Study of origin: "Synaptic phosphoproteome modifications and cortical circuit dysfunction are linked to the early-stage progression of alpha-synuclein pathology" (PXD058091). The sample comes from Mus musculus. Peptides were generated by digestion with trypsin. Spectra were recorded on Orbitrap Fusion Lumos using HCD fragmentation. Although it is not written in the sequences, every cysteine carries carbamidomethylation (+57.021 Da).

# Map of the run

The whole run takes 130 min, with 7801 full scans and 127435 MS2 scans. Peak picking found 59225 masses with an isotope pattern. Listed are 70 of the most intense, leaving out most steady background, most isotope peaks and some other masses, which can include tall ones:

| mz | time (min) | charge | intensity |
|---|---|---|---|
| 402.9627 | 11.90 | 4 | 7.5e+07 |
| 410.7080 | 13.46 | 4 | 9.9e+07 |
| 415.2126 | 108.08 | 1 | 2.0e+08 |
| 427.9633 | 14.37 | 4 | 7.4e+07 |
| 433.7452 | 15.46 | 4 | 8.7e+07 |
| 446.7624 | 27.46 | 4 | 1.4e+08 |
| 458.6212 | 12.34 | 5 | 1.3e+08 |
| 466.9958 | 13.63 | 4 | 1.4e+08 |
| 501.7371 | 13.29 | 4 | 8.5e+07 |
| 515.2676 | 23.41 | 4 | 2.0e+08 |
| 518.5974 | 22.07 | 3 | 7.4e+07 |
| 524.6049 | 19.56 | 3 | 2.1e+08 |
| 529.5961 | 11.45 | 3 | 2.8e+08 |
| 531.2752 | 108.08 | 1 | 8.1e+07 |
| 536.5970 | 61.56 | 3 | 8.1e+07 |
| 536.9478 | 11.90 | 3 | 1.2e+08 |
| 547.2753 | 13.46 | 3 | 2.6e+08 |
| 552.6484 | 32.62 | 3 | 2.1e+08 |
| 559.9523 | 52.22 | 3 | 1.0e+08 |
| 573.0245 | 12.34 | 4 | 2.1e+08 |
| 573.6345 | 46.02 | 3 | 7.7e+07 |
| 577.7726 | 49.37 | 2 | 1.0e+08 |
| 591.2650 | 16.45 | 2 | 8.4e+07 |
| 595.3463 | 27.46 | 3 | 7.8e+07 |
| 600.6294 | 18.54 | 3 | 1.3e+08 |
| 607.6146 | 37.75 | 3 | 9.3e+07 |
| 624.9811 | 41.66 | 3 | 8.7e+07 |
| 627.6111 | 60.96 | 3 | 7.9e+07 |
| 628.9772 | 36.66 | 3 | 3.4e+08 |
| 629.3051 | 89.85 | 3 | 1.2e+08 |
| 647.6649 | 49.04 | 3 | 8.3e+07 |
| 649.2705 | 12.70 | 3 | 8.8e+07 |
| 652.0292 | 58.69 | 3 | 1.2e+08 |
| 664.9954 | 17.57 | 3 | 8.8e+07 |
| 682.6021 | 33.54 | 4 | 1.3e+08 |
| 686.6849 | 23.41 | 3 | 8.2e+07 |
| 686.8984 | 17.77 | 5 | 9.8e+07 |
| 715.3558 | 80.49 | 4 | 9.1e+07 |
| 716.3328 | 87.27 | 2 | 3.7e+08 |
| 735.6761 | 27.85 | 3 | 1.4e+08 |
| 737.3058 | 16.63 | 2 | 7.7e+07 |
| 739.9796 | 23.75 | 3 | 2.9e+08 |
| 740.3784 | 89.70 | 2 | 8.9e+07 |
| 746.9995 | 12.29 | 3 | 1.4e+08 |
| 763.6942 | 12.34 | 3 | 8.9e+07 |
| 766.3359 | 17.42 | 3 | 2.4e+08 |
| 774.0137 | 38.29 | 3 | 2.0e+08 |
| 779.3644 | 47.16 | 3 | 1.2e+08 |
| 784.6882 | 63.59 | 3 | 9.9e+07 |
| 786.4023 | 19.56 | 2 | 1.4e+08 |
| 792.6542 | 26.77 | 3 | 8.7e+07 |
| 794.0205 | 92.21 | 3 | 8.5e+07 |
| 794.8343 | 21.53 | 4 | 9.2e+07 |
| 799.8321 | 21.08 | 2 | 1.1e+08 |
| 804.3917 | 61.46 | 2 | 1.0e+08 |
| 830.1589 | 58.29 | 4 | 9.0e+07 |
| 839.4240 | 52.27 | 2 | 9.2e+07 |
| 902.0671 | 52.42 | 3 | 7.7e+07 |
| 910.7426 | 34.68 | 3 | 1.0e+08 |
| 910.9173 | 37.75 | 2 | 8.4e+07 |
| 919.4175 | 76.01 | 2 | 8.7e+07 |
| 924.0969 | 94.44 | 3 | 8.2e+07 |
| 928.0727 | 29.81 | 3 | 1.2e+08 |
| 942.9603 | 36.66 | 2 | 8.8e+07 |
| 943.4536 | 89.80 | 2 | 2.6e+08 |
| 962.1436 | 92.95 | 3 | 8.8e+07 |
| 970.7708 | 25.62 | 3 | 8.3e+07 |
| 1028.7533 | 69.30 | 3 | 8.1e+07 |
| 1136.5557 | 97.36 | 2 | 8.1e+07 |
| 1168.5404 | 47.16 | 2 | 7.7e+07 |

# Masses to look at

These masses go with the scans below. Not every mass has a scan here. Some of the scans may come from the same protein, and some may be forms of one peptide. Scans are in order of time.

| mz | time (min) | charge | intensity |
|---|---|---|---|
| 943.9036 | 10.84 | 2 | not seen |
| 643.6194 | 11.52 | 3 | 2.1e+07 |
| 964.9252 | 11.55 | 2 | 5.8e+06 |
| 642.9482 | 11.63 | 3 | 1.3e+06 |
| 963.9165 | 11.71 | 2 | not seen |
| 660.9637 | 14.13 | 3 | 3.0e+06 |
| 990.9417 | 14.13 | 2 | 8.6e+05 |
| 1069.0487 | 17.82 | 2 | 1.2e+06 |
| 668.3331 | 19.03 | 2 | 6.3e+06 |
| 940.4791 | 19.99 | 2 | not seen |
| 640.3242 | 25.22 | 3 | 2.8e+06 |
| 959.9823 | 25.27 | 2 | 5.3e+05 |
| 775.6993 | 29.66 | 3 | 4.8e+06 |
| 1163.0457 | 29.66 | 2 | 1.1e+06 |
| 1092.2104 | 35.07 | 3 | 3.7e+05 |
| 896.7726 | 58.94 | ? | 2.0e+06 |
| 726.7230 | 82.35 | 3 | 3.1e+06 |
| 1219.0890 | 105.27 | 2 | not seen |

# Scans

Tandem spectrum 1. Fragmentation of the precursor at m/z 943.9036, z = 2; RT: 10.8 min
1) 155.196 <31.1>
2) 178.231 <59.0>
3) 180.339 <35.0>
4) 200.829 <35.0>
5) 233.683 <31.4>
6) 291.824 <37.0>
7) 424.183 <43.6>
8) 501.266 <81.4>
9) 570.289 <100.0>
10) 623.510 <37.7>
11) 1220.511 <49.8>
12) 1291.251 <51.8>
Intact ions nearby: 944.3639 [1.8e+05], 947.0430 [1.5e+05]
Candidate: S(ph)PGEAKSPGEAKS(ph)PGEAK
Confidence in the match: 0.35
Also possible: S(ph)PGEAKS(ph)PGEAKSPGEAK [0.20]; another sequence or form [0.45]
The doubt is over which residue is modified.
Protein: Neurofilament heavy polypeptide (Nefh, P19246), if the peptide is right
Fragment ions (first sequence): b5-H3PO4 at 424.18, y5 at 501.27, y6-H3PO4 at 570.29, y12-NH3 at 1220.51

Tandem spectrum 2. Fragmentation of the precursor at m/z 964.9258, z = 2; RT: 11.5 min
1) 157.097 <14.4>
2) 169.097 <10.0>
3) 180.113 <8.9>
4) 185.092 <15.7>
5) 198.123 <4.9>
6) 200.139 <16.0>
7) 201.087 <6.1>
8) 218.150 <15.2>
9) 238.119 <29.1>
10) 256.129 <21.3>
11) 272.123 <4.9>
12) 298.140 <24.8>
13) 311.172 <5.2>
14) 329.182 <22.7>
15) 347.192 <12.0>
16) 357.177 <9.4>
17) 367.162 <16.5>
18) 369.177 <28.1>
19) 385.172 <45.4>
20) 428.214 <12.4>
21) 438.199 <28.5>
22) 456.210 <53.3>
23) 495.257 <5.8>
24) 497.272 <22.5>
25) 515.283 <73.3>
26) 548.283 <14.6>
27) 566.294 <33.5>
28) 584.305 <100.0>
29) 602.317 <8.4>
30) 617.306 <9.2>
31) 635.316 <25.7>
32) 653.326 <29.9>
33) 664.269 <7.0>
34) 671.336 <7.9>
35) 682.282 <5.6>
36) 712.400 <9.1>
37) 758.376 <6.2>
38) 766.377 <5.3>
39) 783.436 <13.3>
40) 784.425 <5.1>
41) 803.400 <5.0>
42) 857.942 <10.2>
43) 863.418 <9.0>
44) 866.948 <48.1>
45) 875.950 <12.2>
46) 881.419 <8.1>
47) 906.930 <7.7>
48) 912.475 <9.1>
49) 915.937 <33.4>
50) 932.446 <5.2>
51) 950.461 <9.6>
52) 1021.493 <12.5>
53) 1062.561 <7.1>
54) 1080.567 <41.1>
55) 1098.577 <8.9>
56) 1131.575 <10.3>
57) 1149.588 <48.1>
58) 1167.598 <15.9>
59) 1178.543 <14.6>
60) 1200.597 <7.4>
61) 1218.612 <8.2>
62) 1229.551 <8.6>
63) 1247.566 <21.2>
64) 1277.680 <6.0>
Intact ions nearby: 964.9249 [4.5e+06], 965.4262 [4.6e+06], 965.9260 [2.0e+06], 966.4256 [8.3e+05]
Candidate: SPAEAKS(ph)PAEAKS(ph)PAEAK
Confidence in the match: 0.90
Also possible: S(ph)PAEAKSPAEAKS(ph)PAEAK [0.10]
The doubt is over which residue is modified.
Protein: Neurofilament heavy polypeptide (Nefh, P19246)
Fragment ions (first sequence): a2 at 157.10, PA internal at 169.10, b2 at 185.09, y2-H2O at 200.14, AE internal at 201.09, y2 at 218.15, b3-H2O at 238.12, b3 at 256.13, AEA internal at 272.12, PAE internal at 298.14, y3-H2O at 329.18, y3 at 347.19, a4 at 357.18, b4-H2O at 367.16, PAEA internal at 369.18, b4 at 385.17, a5 at 428.21, b5-H2O at 438.20, b5 at 456.21, y5-H2O at 497.27, y5 at 515.28, b6-H2O at 566.29, b6 at 584.31, b7-H3PO4 at 653.33, y6-H2O at 664.27, y6 at 682.28, y7-H3PO4 at 712.40, y8-H3PO4 at 783.44, y8 at 881.42, y9-H3PO4 at 912.48, precursor-H3PO4^2 at 915.94, b10-H3PO4 at 950.46, b11-H3PO4 at 1021.49, y11-H3PO4 at 1080.57, b12-H3PO4 at 1149.59, y11 at 1178.54, b12-H2O at 1229.55, b12 at 1247.57

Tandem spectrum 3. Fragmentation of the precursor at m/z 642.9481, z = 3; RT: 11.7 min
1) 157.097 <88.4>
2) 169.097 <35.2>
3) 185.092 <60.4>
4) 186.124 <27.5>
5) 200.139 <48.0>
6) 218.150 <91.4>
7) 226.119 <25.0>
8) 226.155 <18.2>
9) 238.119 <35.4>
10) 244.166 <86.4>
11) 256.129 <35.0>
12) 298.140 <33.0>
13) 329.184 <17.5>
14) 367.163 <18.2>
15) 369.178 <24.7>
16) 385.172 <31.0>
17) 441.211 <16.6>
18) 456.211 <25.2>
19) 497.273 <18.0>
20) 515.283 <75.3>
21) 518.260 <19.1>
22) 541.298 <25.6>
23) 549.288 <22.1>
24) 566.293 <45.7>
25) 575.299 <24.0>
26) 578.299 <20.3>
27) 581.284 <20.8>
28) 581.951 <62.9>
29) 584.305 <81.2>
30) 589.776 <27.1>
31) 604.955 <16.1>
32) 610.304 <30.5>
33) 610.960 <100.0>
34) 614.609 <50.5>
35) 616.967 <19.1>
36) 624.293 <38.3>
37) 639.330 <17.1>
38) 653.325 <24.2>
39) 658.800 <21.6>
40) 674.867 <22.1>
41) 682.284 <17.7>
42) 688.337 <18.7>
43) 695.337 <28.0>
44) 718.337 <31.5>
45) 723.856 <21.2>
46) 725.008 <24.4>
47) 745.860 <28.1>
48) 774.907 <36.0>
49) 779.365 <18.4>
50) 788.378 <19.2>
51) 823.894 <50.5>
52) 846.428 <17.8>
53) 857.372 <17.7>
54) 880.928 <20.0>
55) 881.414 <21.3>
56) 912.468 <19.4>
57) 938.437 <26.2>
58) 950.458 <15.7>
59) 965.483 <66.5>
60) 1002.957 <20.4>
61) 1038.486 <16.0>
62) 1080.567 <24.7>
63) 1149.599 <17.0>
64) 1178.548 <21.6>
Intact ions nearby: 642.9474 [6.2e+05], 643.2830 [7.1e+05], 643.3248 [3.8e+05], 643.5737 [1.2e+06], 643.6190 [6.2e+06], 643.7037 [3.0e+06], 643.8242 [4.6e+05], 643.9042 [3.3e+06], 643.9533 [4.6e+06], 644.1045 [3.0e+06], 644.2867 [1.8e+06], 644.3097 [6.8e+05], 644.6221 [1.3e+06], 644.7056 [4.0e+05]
Candidate: SPGEAKS(ph)PGEAKS(ph)PAEPK
Confidence in the match: 0.50
Also possible: another sequence or form [0.50]
Protein: Neurofilament heavy polypeptide (Nefh, P19246), if the peptide is right
Fragment ions: a2 at 157.10, b2 at 185.09, y2-H2O at 226.16, y2 at 244.17, y5 at 541.30

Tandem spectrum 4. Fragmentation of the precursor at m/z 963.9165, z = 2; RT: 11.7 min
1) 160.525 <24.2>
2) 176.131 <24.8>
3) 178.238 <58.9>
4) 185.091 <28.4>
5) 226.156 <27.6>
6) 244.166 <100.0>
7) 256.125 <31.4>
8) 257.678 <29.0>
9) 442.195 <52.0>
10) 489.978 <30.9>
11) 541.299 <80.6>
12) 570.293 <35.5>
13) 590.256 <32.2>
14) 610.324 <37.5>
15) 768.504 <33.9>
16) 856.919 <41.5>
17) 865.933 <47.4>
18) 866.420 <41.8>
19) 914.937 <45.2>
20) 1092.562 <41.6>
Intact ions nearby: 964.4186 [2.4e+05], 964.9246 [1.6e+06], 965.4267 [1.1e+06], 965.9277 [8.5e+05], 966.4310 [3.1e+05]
Candidate: SPGEAKS(ph)PGEAKS(ph)PAEPK
Confidence in the match: 0.90
Also possible: n/a
Protein: Neurofilament heavy polypeptide (Nefh, P19246)
Fragment ions: b2 at 185.09, y2-H2O at 226.16, y2 at 244.17, b5 at 442.20, y5 at 541.30, b6 at 570.29, y6-H3PO4 at 610.32, precursor-H3PO4^2 at 914.94, y11-H3PO4 at 1092.56

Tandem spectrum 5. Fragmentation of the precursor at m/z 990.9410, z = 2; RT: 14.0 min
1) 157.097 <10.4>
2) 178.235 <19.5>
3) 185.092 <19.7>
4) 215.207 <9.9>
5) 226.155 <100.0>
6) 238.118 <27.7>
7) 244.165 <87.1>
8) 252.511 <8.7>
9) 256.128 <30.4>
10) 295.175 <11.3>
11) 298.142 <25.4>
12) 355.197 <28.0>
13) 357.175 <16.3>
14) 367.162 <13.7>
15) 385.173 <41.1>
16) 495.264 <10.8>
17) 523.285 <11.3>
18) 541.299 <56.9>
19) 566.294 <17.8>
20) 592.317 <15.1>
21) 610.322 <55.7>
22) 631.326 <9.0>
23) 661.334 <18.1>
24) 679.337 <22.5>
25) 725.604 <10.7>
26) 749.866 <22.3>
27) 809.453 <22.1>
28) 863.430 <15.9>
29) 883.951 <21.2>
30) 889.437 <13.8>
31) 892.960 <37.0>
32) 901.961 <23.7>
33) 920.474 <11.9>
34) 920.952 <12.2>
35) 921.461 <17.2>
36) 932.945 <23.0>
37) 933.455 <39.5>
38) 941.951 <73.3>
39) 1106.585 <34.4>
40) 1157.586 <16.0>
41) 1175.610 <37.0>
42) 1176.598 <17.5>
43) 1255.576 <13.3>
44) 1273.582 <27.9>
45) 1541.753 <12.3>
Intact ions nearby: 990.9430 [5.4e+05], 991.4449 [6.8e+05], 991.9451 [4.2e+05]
Candidate: SPAEPKS(ph)PAEAKS(ph)PAEPK
Confidence in the match: 0.98
Also possible: n/a
Protein: Neurofilament heavy polypeptide (Nefh, P19246)
Fragment ions: a2 at 157.10, b2 at 185.09, y2-H2O at 226.16, b3-H2O at 238.12, y2 at 244.17, b3 at 256.13, PAE internal at 298.14, y3-H2O at 355.20, a4 at 357.18, b4-H2O at 367.16, b4 at 385.17, y5-H2O at 523.29, y5 at 541.30, b6-H2O at 592.32, b6 at 610.32, b7-H3PO4 at 679.34, y14-H3PO4^2 at 749.87, y8-H3PO4 at 809.45, precursor-H3PO4^2 at 941.95, y11-H3PO4 at 1106.59, b12-H3PO4 at 1175.61, b12-H2O at 1255.58, b12 at 1273.58

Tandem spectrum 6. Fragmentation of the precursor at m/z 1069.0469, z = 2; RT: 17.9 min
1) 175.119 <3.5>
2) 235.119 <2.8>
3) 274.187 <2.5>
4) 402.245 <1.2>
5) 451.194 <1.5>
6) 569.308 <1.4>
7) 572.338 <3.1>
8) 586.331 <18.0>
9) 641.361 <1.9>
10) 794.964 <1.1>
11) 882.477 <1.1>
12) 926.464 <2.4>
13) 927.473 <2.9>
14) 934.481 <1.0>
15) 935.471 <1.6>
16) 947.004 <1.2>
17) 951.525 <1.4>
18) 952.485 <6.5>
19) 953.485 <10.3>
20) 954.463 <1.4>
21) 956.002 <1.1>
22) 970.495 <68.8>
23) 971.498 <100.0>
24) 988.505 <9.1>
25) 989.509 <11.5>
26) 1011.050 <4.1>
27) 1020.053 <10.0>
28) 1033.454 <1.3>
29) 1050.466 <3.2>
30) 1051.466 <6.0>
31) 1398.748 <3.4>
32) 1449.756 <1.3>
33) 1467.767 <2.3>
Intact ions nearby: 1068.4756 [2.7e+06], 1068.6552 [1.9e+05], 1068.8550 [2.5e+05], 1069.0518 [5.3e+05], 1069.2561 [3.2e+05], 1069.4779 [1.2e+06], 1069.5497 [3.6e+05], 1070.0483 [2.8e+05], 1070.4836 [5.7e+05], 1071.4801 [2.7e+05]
Candidate: HPTDIRPPEQVKS(ph)PAKEK
Confidence in the match: 0.90
Also possible: n/a
Protein: Neurofilament heavy polypeptide (Nefh, P19246)
Fragment ions: b2 at 235.12, b4 at 451.19, y5 at 572.34, y6-H3PO4 at 641.36, y14-H3PO4^2 at 794.96, b16-H3PO4^2 at 882.48, b17-H3PO4^2 at 947.00, y17-H3PO4^2 at 951.53, precursor-H3PO4^2 at 1020.05, b12 at 1398.75, b13-H3PO4 at 1467.77

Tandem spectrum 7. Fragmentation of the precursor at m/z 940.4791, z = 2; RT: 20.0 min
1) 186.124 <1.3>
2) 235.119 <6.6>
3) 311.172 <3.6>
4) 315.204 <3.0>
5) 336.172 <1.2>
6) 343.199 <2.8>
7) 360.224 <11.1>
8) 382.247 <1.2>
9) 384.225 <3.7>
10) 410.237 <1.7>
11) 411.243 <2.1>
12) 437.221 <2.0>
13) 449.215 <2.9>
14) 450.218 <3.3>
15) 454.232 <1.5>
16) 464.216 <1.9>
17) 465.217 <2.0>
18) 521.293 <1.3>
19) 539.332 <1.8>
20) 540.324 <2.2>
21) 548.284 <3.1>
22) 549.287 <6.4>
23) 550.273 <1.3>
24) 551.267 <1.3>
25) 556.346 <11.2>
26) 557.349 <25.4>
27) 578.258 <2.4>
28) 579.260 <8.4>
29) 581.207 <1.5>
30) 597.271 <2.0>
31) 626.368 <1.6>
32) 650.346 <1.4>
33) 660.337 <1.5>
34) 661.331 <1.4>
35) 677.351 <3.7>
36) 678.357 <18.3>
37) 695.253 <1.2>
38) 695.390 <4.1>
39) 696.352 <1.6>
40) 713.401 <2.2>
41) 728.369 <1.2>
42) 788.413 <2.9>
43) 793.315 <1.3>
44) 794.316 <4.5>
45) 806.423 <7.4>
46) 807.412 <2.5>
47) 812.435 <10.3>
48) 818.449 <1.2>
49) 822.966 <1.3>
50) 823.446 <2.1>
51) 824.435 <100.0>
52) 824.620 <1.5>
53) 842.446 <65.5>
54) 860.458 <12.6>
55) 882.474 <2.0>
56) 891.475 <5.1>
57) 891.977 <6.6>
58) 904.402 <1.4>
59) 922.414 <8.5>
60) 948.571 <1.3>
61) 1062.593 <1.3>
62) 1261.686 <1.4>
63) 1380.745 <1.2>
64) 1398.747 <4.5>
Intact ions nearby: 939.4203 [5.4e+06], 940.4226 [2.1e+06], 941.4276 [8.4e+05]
Compared with scan 6, the neutral mass is about 257.14 Da lighter. Recurring here: that scan's b2 and b12. Shifted by that mass: that scan's y5 to 315.20 (y3 here).
Candidate: HPTDIRPPEQVKS(ph)PAK
Confidence in the match: 0.90
Also possible: n/a
Protein: Neurofilament heavy polypeptide (Nefh, P19246)
Fragment ions: b2 at 235.12, y3 at 315.20, b3 at 336.17, y4-H3PO4 at 384.23, b15-H3PO4^2 at 818.45, y15-H3PO4^2 at 822.97, precursor-H3PO4^2 at 891.48, precursor-H3PO4^2 iso1 at 891.98, y10-H3PO4 at 1062.59, b12-H2O at 1380.75, b12 at 1398.75

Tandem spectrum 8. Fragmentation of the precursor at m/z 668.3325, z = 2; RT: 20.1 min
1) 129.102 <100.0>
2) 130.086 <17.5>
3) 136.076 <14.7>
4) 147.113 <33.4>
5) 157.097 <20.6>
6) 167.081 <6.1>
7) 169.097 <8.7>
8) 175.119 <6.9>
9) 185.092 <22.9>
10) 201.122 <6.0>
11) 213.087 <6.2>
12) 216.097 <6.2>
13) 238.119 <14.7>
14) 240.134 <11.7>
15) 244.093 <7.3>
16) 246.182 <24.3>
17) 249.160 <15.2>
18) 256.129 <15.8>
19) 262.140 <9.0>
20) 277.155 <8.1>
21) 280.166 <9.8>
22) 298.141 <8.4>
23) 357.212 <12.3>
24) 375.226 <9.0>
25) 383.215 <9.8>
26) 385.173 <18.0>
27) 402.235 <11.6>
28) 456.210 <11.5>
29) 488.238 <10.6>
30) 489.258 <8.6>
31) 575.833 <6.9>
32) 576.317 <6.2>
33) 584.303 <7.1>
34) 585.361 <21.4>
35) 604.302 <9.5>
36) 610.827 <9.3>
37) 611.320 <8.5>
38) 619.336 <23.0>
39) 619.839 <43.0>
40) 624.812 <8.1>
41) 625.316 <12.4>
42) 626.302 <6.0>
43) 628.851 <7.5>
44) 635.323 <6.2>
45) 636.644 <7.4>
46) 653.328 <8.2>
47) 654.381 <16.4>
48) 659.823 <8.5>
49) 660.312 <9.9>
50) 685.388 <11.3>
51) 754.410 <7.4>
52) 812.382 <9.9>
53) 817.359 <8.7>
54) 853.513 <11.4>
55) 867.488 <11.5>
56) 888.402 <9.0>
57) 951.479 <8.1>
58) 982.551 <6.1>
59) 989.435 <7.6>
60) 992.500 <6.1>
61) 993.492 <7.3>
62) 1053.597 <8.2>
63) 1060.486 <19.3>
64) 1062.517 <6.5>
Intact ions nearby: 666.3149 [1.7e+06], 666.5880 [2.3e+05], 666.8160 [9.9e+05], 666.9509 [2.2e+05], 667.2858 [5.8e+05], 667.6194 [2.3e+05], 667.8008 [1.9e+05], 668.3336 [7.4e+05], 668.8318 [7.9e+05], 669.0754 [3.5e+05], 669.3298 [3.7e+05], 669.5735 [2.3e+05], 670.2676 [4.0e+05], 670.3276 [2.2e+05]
Candidate: SPAEAKS(ph)PIEVK
Confidence in the match: 0.99
Also possible: n/a
Protein: Neurofilament heavy polypeptide (Nefh, P19246)
Fragment ions: y1-H2O at 129.10, y1-NH3 at 130.09, y1 at 147.11, a2 at 157.10, b2-H2O at 167.08, PA internal at 169.10, b2 at 185.09, b3-H2O at 238.12, y2 at 246.18, b3 at 256.13, PAE internal at 298.14, y3-H2O at 357.21, y3 at 375.23, b4 at 385.17, b5 at 456.21, y11-H3PO4^2 at 575.83, b6 at 584.30, y5 at 585.36, precursor-H3PO4^2 at 619.34, y11^2 at 624.81, y11^2 iso1 at 625.32, b7-H3PO4 at 653.33, y6-H3PO4 at 654.38, precursor-NH3^2 at 659.82, y8-H3PO4 at 853.51, y8 at 951.48, y9-H3PO4 at 982.55, b10-H3PO4 at 992.50, y10-H3PO4 at 1053.60, y9-H2O at 1062.52

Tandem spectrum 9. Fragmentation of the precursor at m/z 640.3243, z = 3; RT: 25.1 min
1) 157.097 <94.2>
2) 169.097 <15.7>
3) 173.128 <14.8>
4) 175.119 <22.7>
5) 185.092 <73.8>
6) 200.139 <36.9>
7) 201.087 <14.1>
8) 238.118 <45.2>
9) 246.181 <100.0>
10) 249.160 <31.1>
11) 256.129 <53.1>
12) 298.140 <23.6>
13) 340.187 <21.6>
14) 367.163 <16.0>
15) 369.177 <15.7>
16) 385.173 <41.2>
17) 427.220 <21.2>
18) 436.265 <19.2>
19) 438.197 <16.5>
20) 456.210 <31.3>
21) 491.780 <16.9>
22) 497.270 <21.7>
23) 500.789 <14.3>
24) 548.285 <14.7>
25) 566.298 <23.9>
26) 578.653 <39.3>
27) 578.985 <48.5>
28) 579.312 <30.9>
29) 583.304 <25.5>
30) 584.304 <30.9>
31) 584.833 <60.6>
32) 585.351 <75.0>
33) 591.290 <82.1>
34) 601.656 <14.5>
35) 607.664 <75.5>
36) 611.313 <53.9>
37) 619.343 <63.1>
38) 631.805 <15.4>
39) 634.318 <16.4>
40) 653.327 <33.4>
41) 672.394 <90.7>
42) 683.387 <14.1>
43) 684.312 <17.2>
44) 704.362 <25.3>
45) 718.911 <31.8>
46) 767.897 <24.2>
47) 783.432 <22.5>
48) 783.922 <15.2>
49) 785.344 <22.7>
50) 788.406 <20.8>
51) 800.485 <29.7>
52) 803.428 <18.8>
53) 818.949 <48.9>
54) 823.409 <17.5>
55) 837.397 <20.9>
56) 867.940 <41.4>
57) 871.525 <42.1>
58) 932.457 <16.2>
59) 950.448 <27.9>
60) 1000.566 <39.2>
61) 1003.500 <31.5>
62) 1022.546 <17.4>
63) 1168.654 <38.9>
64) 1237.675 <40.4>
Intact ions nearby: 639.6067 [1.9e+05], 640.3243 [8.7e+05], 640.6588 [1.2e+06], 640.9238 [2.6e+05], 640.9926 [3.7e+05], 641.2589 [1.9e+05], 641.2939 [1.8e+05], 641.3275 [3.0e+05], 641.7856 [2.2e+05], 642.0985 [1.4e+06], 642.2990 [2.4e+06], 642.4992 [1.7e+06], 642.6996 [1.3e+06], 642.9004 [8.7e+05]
Compared with scan 8, this peptide measures about 583.30 Da heavier. Shared peaks include that scan's b2, b3, b4, b5, b6 and y2. Moved by the same mass: scan 8's y5 to 1168.65 (y11 here).
Candidate: SPAEAKS(ph)PAEAKSPIEVK
Confidence in the match: 0.99
Also possible: n/a
Protein: Neurofilament heavy polypeptide (Nefh, P19246)
Fragment ions: a2 at 157.10, PA internal at 169.10, b2 at 185.09, AK internal at 200.14, AE internal at 201.09, b3-H2O at 238.12, y2 at 246.18, b3 at 256.13, PAE internal at 298.14, PIE internal at 340.19, b4-H2O at 367.16, PAEA internal at 369.18, b4 at 385.17, SPIE internal at 427.22, y8^2 at 436.27, b5-H2O at 438.20, b5 at 456.21, y9-H2O^2 at 491.78, PAEAK internal at 497.27, y9^2 at 500.79, b6-H2O at 566.30, b6 at 584.30, y11^2 at 584.83, precursor-H3PO4^3 at 607.66, y17^3 at 611.31, y12-H3PO4^2 at 619.34, precursor-H2O^3 at 634.32, b7-H3PO4 at 653.33, y6 at 672.39, y13-H3PO4^2 at 683.39, y14-H3PO4^2 at 718.91, y14^2 at 767.90, y15-H3PO4^2 at 783.43, b16-H3PO4^2 at 788.41, y7 at 800.49, y16-H3PO4^2 at 818.95, y15-H2O^2 at 823.41, b16^2 at 837.40, y16^2 at 867.94, y8 at 871.53, b10-H3PO4 at 950.45, y9 at 1000.57, y11 at 1168.65, y12-H3PO4 at 1237.68

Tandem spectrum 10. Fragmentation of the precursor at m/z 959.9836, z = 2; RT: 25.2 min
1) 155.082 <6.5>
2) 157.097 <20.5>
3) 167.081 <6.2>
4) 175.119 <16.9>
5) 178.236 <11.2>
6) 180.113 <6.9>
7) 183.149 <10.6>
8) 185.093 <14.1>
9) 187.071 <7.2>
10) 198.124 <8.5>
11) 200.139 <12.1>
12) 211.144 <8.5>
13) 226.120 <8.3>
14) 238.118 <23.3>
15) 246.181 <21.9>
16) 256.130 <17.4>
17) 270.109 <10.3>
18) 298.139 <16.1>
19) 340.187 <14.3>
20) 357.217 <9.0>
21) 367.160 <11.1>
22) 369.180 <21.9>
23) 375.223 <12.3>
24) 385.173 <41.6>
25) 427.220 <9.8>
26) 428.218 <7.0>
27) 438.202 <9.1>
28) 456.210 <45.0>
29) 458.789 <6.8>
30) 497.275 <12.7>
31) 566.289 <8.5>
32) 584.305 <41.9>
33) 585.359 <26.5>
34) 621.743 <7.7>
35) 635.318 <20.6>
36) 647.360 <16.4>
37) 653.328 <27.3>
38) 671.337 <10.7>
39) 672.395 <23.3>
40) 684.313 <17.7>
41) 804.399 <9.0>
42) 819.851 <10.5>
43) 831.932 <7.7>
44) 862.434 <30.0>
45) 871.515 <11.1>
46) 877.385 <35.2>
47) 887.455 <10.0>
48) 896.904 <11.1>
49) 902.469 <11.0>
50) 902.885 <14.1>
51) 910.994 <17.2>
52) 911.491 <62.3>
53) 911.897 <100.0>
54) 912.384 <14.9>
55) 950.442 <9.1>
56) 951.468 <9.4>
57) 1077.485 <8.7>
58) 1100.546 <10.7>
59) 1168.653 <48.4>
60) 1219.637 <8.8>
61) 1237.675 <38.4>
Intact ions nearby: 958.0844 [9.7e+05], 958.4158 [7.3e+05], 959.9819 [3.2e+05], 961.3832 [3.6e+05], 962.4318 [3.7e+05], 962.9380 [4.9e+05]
The same neutral mass as scan 9, at another charge and at about the same time. Recurring here: that scan's b3, b4, b5, b6, y2, y6, y8 and y11.
Candidate: SPAEAKS(ph)PAEAKSPIEVK
Confidence in the match: 0.99
Also possible: n/a
Protein: Neurofilament heavy polypeptide (Nefh, P19246)
Fragment ions: a2 at 157.10, b2-H2O at 167.08, PI-CO internal at 183.15, b2 at 185.09, AK internal at 200.14, PI internal at 211.14, b3-H2O at 238.12, y2 at 246.18, b3 at 256.13, PAE internal at 298.14, PIE internal at 340.19, y3-H2O at 357.22, b4-H2O at 367.16, PAEA internal at 369.18, y3 at 375.22, b4 at 385.17, SPIE internal at 427.22, a5 at 428.22, b5-H2O at 438.20, b5 at 456.21, PAEAK internal at 497.28, b6-H2O at 566.29, b6 at 584.31, y5 at 585.36, b7-H3PO4 at 653.33, y6 at 672.40, y8 at 871.52, precursor-H3PO4^2 at 910.99, b10-H3PO4 at 950.44, precursor-NH3^2 at 951.47, y11 at 1168.65, y12-H3PO4 at 1237.68

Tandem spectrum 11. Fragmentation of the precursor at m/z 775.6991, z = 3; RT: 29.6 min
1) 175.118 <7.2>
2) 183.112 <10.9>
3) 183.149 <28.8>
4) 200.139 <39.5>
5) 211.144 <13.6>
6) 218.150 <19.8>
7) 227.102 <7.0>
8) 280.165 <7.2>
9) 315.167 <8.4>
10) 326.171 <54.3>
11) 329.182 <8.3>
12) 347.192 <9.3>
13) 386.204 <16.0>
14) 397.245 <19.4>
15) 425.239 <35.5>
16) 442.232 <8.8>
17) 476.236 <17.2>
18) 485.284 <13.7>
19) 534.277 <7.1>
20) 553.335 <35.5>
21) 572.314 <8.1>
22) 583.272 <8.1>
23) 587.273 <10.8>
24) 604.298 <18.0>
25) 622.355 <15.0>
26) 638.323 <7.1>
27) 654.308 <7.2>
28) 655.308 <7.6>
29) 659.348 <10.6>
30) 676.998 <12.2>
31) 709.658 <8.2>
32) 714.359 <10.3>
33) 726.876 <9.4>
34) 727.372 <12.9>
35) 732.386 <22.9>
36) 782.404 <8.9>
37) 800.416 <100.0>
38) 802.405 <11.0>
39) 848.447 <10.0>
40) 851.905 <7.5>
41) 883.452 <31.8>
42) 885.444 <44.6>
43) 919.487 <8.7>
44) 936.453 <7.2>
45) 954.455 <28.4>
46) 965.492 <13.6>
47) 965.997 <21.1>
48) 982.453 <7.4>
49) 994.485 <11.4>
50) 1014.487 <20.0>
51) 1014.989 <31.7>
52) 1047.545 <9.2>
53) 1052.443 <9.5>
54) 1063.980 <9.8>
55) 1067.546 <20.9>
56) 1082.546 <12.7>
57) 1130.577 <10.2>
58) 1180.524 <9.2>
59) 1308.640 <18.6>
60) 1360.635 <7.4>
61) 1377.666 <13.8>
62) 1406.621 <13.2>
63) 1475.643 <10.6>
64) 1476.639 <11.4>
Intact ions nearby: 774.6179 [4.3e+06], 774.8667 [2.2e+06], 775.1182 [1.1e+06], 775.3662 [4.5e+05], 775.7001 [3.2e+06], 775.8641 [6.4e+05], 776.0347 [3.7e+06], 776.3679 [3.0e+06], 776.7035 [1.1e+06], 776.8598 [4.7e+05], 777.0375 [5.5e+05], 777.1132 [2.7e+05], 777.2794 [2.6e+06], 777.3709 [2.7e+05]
Candidate: AKPLDVKS(ph)PEAQT(ph)PVQEEAK
Confidence in the match: 0.99
Also possible: n/a
Protein: Neurofilament heavy polypeptide (Nefh, P19246)
Fragment ions: b2-NH3 at 183.11, b2 at 200.14, y2 at 218.15, b3-NH3 at 280.17, PLD internal at 326.17, y3-H2O at 329.18, y3 at 347.19, PLDV internal at 425.24, y8-H3PO4^2 at 442.23, y4 at 476.24, PLDVK internal at 553.34, PVQEE internal at 583.27, y5 at 604.30, PVQEEA internal at 654.31, y7-H2O at 782.40, y7 at 800.42, y15-H3PO4^2 at 851.91, y8-H3PO4 at 883.45, y18-H3PO4^2 at 1014.49, y18-H3PO4^2 iso1 at 1014.99, y10-H3PO4 at 1082.55, y10 at 1180.52, y12-H3PO4 at 1308.64, y12 at 1406.62, y13-H3PO4 at 1475.64, y13-H3PO4 iso1 at 1476.64

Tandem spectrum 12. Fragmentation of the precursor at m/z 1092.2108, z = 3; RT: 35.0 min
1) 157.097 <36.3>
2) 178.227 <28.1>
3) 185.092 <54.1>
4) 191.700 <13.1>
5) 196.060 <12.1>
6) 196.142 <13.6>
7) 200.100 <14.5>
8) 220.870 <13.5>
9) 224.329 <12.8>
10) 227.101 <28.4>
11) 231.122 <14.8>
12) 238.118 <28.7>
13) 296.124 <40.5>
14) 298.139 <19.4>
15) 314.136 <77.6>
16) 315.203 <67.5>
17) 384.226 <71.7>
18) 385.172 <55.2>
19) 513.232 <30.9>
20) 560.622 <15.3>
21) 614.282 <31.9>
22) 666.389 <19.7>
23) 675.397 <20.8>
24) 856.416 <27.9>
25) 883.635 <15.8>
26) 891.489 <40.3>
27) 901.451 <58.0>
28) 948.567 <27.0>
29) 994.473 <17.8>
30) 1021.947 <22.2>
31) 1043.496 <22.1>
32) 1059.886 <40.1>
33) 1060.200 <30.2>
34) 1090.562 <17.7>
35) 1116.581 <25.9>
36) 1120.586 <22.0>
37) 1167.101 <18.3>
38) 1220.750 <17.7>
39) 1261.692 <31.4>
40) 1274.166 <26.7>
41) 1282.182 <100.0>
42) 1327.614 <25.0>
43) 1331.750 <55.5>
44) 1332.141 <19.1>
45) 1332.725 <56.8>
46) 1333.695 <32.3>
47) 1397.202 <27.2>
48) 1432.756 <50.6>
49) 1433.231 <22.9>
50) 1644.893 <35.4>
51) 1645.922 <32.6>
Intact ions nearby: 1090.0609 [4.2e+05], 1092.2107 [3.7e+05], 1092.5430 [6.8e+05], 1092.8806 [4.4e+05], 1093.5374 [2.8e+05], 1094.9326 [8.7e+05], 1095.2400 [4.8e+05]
Candidate: SPEAQTPVQEEAKHPTDIRPPEQVKS(ph)PAK
Confidence in the match: 0.85
Also possible: another sequence or form [0.15]
Protein: Neurofilament heavy polypeptide (Nefh, P19246)
Fragment ions: a2 at 157.10, b2 at 185.09, PE internal at 227.10, b3-H2O at 296.12, PEA internal at 298.14, b3 at 314.14, y3 at 315.20, y4-H3PO4 at 384.23, b4 at 385.17, b5 at 513.23, b6 at 614.28, y12-H3PO4^2 at 666.39, y16-H3PO4^2 at 891.49, y23-H3PO4^2 at 1282.18, y24-H3PO4^2 at 1332.73, b25^2 at 1397.20, y15-H3PO4 at 1644.89

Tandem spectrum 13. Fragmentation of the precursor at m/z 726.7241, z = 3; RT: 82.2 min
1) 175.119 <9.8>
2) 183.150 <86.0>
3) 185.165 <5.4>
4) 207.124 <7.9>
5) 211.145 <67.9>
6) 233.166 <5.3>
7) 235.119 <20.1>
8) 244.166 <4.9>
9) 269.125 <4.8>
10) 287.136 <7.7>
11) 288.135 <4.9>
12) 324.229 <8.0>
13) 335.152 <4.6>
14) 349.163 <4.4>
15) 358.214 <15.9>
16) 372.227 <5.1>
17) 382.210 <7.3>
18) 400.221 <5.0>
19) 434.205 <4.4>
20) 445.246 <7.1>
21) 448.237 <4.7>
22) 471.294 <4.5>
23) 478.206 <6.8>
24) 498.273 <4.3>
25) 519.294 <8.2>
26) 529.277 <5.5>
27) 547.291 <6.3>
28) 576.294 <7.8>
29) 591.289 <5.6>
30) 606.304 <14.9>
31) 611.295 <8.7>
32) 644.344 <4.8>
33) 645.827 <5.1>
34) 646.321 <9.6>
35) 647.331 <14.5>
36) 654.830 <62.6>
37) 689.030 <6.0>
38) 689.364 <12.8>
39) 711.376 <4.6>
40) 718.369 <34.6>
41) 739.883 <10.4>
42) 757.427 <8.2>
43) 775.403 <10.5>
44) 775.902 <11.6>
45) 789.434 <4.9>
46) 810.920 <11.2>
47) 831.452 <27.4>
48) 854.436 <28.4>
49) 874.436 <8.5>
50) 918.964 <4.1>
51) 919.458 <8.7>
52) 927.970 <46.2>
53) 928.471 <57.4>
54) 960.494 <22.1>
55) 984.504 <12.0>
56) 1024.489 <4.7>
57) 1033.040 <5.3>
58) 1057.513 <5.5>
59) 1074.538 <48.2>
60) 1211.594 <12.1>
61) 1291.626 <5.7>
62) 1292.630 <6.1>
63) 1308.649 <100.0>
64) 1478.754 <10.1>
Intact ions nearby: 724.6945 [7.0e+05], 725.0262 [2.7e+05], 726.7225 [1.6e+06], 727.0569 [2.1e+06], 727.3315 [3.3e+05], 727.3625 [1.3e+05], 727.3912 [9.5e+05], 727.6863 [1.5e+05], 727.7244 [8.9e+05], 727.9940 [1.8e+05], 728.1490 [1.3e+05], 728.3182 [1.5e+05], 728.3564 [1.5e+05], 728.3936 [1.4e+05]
Candidate: IPIFSAAGLPHNEIAAQICR
Confidence in the match: 0.99
Also possible: n/a
Protein: V-type proton ATPase subunit B, brain isoform (Atp6v1b2, P62814) (or a close relative)
Fragment ions: y1 at 175.12, a2 at 183.15, PH-CO internal at 207.12, b2 at 211.15, PH internal at 235.12, SAAG internal at 287.14, b3 at 324.23, y2 at 335.15, PHN internal at 349.16, PIF internal at 358.21, PIFS internal at 445.25, y3 at 448.24, b4 at 471.29, PHNE internal at 478.21, y4 at 576.29, PHNEI internal at 591.29, y10^2 at 606.30, y11-H2O^2 at 645.83, y11-NH3^2 at 646.32, y5 at 647.33, y11^2 at 654.83, y19^3 at 689.03, y19^3 iso1 at 689.36, y12^2 at 711.38, y6 at 718.37, y13^2 at 739.88, b8 at 757.43, y14^2 at 775.40, y14^2 iso1 at 775.90, y15^2 at 810.92, y7 at 831.45, y16^2 at 854.44, y17-H2O^2 at 918.96, y17-NH3^2 at 919.46, y17^2 at 927.97, y17^2 iso1 at 928.47, y8 at 960.49, y18^2 at 984.50, y19^2 at 1033.04, y9-NH3 at 1057.51, y9 at 1074.54, y10 at 1211.59, y11-NH3 at 1291.63, y11-NH3 iso1 at 1292.63, y11 at 1308.65, y13 at 1478.75

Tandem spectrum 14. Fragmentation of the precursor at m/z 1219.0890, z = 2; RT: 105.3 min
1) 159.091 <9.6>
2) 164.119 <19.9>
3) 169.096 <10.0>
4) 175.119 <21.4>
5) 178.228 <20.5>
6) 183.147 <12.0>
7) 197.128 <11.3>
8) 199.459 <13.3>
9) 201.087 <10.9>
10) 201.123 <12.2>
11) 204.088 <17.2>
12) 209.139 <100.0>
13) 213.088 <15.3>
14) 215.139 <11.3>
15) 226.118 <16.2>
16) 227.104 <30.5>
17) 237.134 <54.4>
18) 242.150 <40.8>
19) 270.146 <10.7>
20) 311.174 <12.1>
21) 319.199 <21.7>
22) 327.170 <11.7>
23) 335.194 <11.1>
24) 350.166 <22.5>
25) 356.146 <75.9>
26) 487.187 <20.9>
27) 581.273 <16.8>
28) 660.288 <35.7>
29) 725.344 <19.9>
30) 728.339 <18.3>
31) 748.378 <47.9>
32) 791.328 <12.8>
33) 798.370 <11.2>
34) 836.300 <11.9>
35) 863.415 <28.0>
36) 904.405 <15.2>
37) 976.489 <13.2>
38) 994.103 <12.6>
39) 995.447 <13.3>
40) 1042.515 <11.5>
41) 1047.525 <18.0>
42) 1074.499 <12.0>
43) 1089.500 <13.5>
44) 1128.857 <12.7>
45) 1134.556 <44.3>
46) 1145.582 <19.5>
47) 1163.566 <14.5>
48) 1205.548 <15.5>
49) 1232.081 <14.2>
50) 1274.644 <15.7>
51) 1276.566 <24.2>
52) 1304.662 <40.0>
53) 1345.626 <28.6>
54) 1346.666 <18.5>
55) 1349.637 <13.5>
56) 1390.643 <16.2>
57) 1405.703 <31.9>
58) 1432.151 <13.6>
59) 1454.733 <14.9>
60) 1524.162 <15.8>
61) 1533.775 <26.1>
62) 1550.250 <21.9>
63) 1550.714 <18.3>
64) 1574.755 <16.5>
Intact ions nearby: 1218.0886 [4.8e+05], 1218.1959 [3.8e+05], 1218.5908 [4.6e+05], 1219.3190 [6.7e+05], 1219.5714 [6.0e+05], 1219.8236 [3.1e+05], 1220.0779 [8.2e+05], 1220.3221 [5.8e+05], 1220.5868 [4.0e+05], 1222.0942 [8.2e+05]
Candidate: (fo)-IYPEEMIQTGISAIDGMNSIAR
Confidence in the match: 0.85
Also possible: another sequence or form [0.15]
Protein: V-type proton ATPase subunit B, brain isoform (Atp6v1b2, P62814)
Fragment ions: y1 at 175.12, PEE internal at 356.15, PEEM internal at 487.19, b5 at 660.29, y7 at 748.38, b6 at 791.33, b7 at 904.41, y9 at 976.49, y10 at 1047.53, y11 at 1134.56, y13 at 1304.66, b12 at 1390.64, y14 at 1405.70, y15 at 1533.78

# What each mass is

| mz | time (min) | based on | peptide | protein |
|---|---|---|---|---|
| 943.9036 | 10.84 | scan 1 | S(ph)PGEAKSPGEAKS(ph)PGEAK (only a guess) | Nefh, if the peptide is right |
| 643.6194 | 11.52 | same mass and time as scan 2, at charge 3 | SPAEAKS(ph)PAEAKS(ph)PAEAK (site uncertain) | Nefh |
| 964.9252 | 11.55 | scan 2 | SPAEAKS(ph)PAEAKS(ph)PAEAK (site uncertain) | Nefh |
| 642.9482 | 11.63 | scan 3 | SPGEAKS(ph)PGEAKS(ph)PAEPK (uncertain) | Nefh, if the peptide is right |
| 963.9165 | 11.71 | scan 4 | SPGEAKS(ph)PGEAKS(ph)PAEPK | Nefh |
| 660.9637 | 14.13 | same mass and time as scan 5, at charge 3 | SPAEPKS(ph)PAEAKS(ph)PAEPK | Nefh |
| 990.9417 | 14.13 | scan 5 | SPAEPKS(ph)PAEAKS(ph)PAEPK | Nefh |
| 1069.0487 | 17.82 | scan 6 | HPTDIRPPEQVKS(ph)PAKEK | Nefh |
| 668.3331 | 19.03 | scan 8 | SPAEAKS(ph)PIEVK | Nefh |
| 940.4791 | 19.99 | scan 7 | HPTDIRPPEQVKS(ph)PAK | Nefh |
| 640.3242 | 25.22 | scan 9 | SPAEAKS(ph)PAEAKSPIEVK | Nefh |
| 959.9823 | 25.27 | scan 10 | SPAEAKS(ph)PAEAKSPIEVK | Nefh |
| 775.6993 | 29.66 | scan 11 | AKPLDVKS(ph)PEAQT(ph)PVQEEAK | Nefh |
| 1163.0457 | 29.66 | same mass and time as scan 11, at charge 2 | AKPLDVKS(ph)PEAQT(ph)PVQEEAK | Nefh |
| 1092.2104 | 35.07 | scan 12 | SPEAQTPVQEEAKHPTDIRPPEQVKS(ph)PAK | Nefh |
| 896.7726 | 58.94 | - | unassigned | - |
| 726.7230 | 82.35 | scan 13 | IPIFSAAGLPHNEIAAQICR | Atp6v1b2 (or a close relative) |
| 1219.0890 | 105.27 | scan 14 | (fo)-IYPEEMIQTGISAIDGMNSIAR | Atp6v1b2 |

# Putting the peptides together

- Scans 2, 4, 5, 6, 7, 8, 9, 10, 11 and 12: 9 peptides of Neurofilament heavy polypeptide (Nefh, P19246). These scans cover residues 547-582, 601-618, 751-768 and 827-864 of its 1090 residues. Scans 1 and 3 may belong here too.
- Scans 13 and 14: 2 peptides of V-type proton ATPase subunit B, brain isoform (Atp6v1b2, P62814). These scans cover residues 164-185 and 189-208 of its 511 residues. 1 of the peptides could also come from a close relative.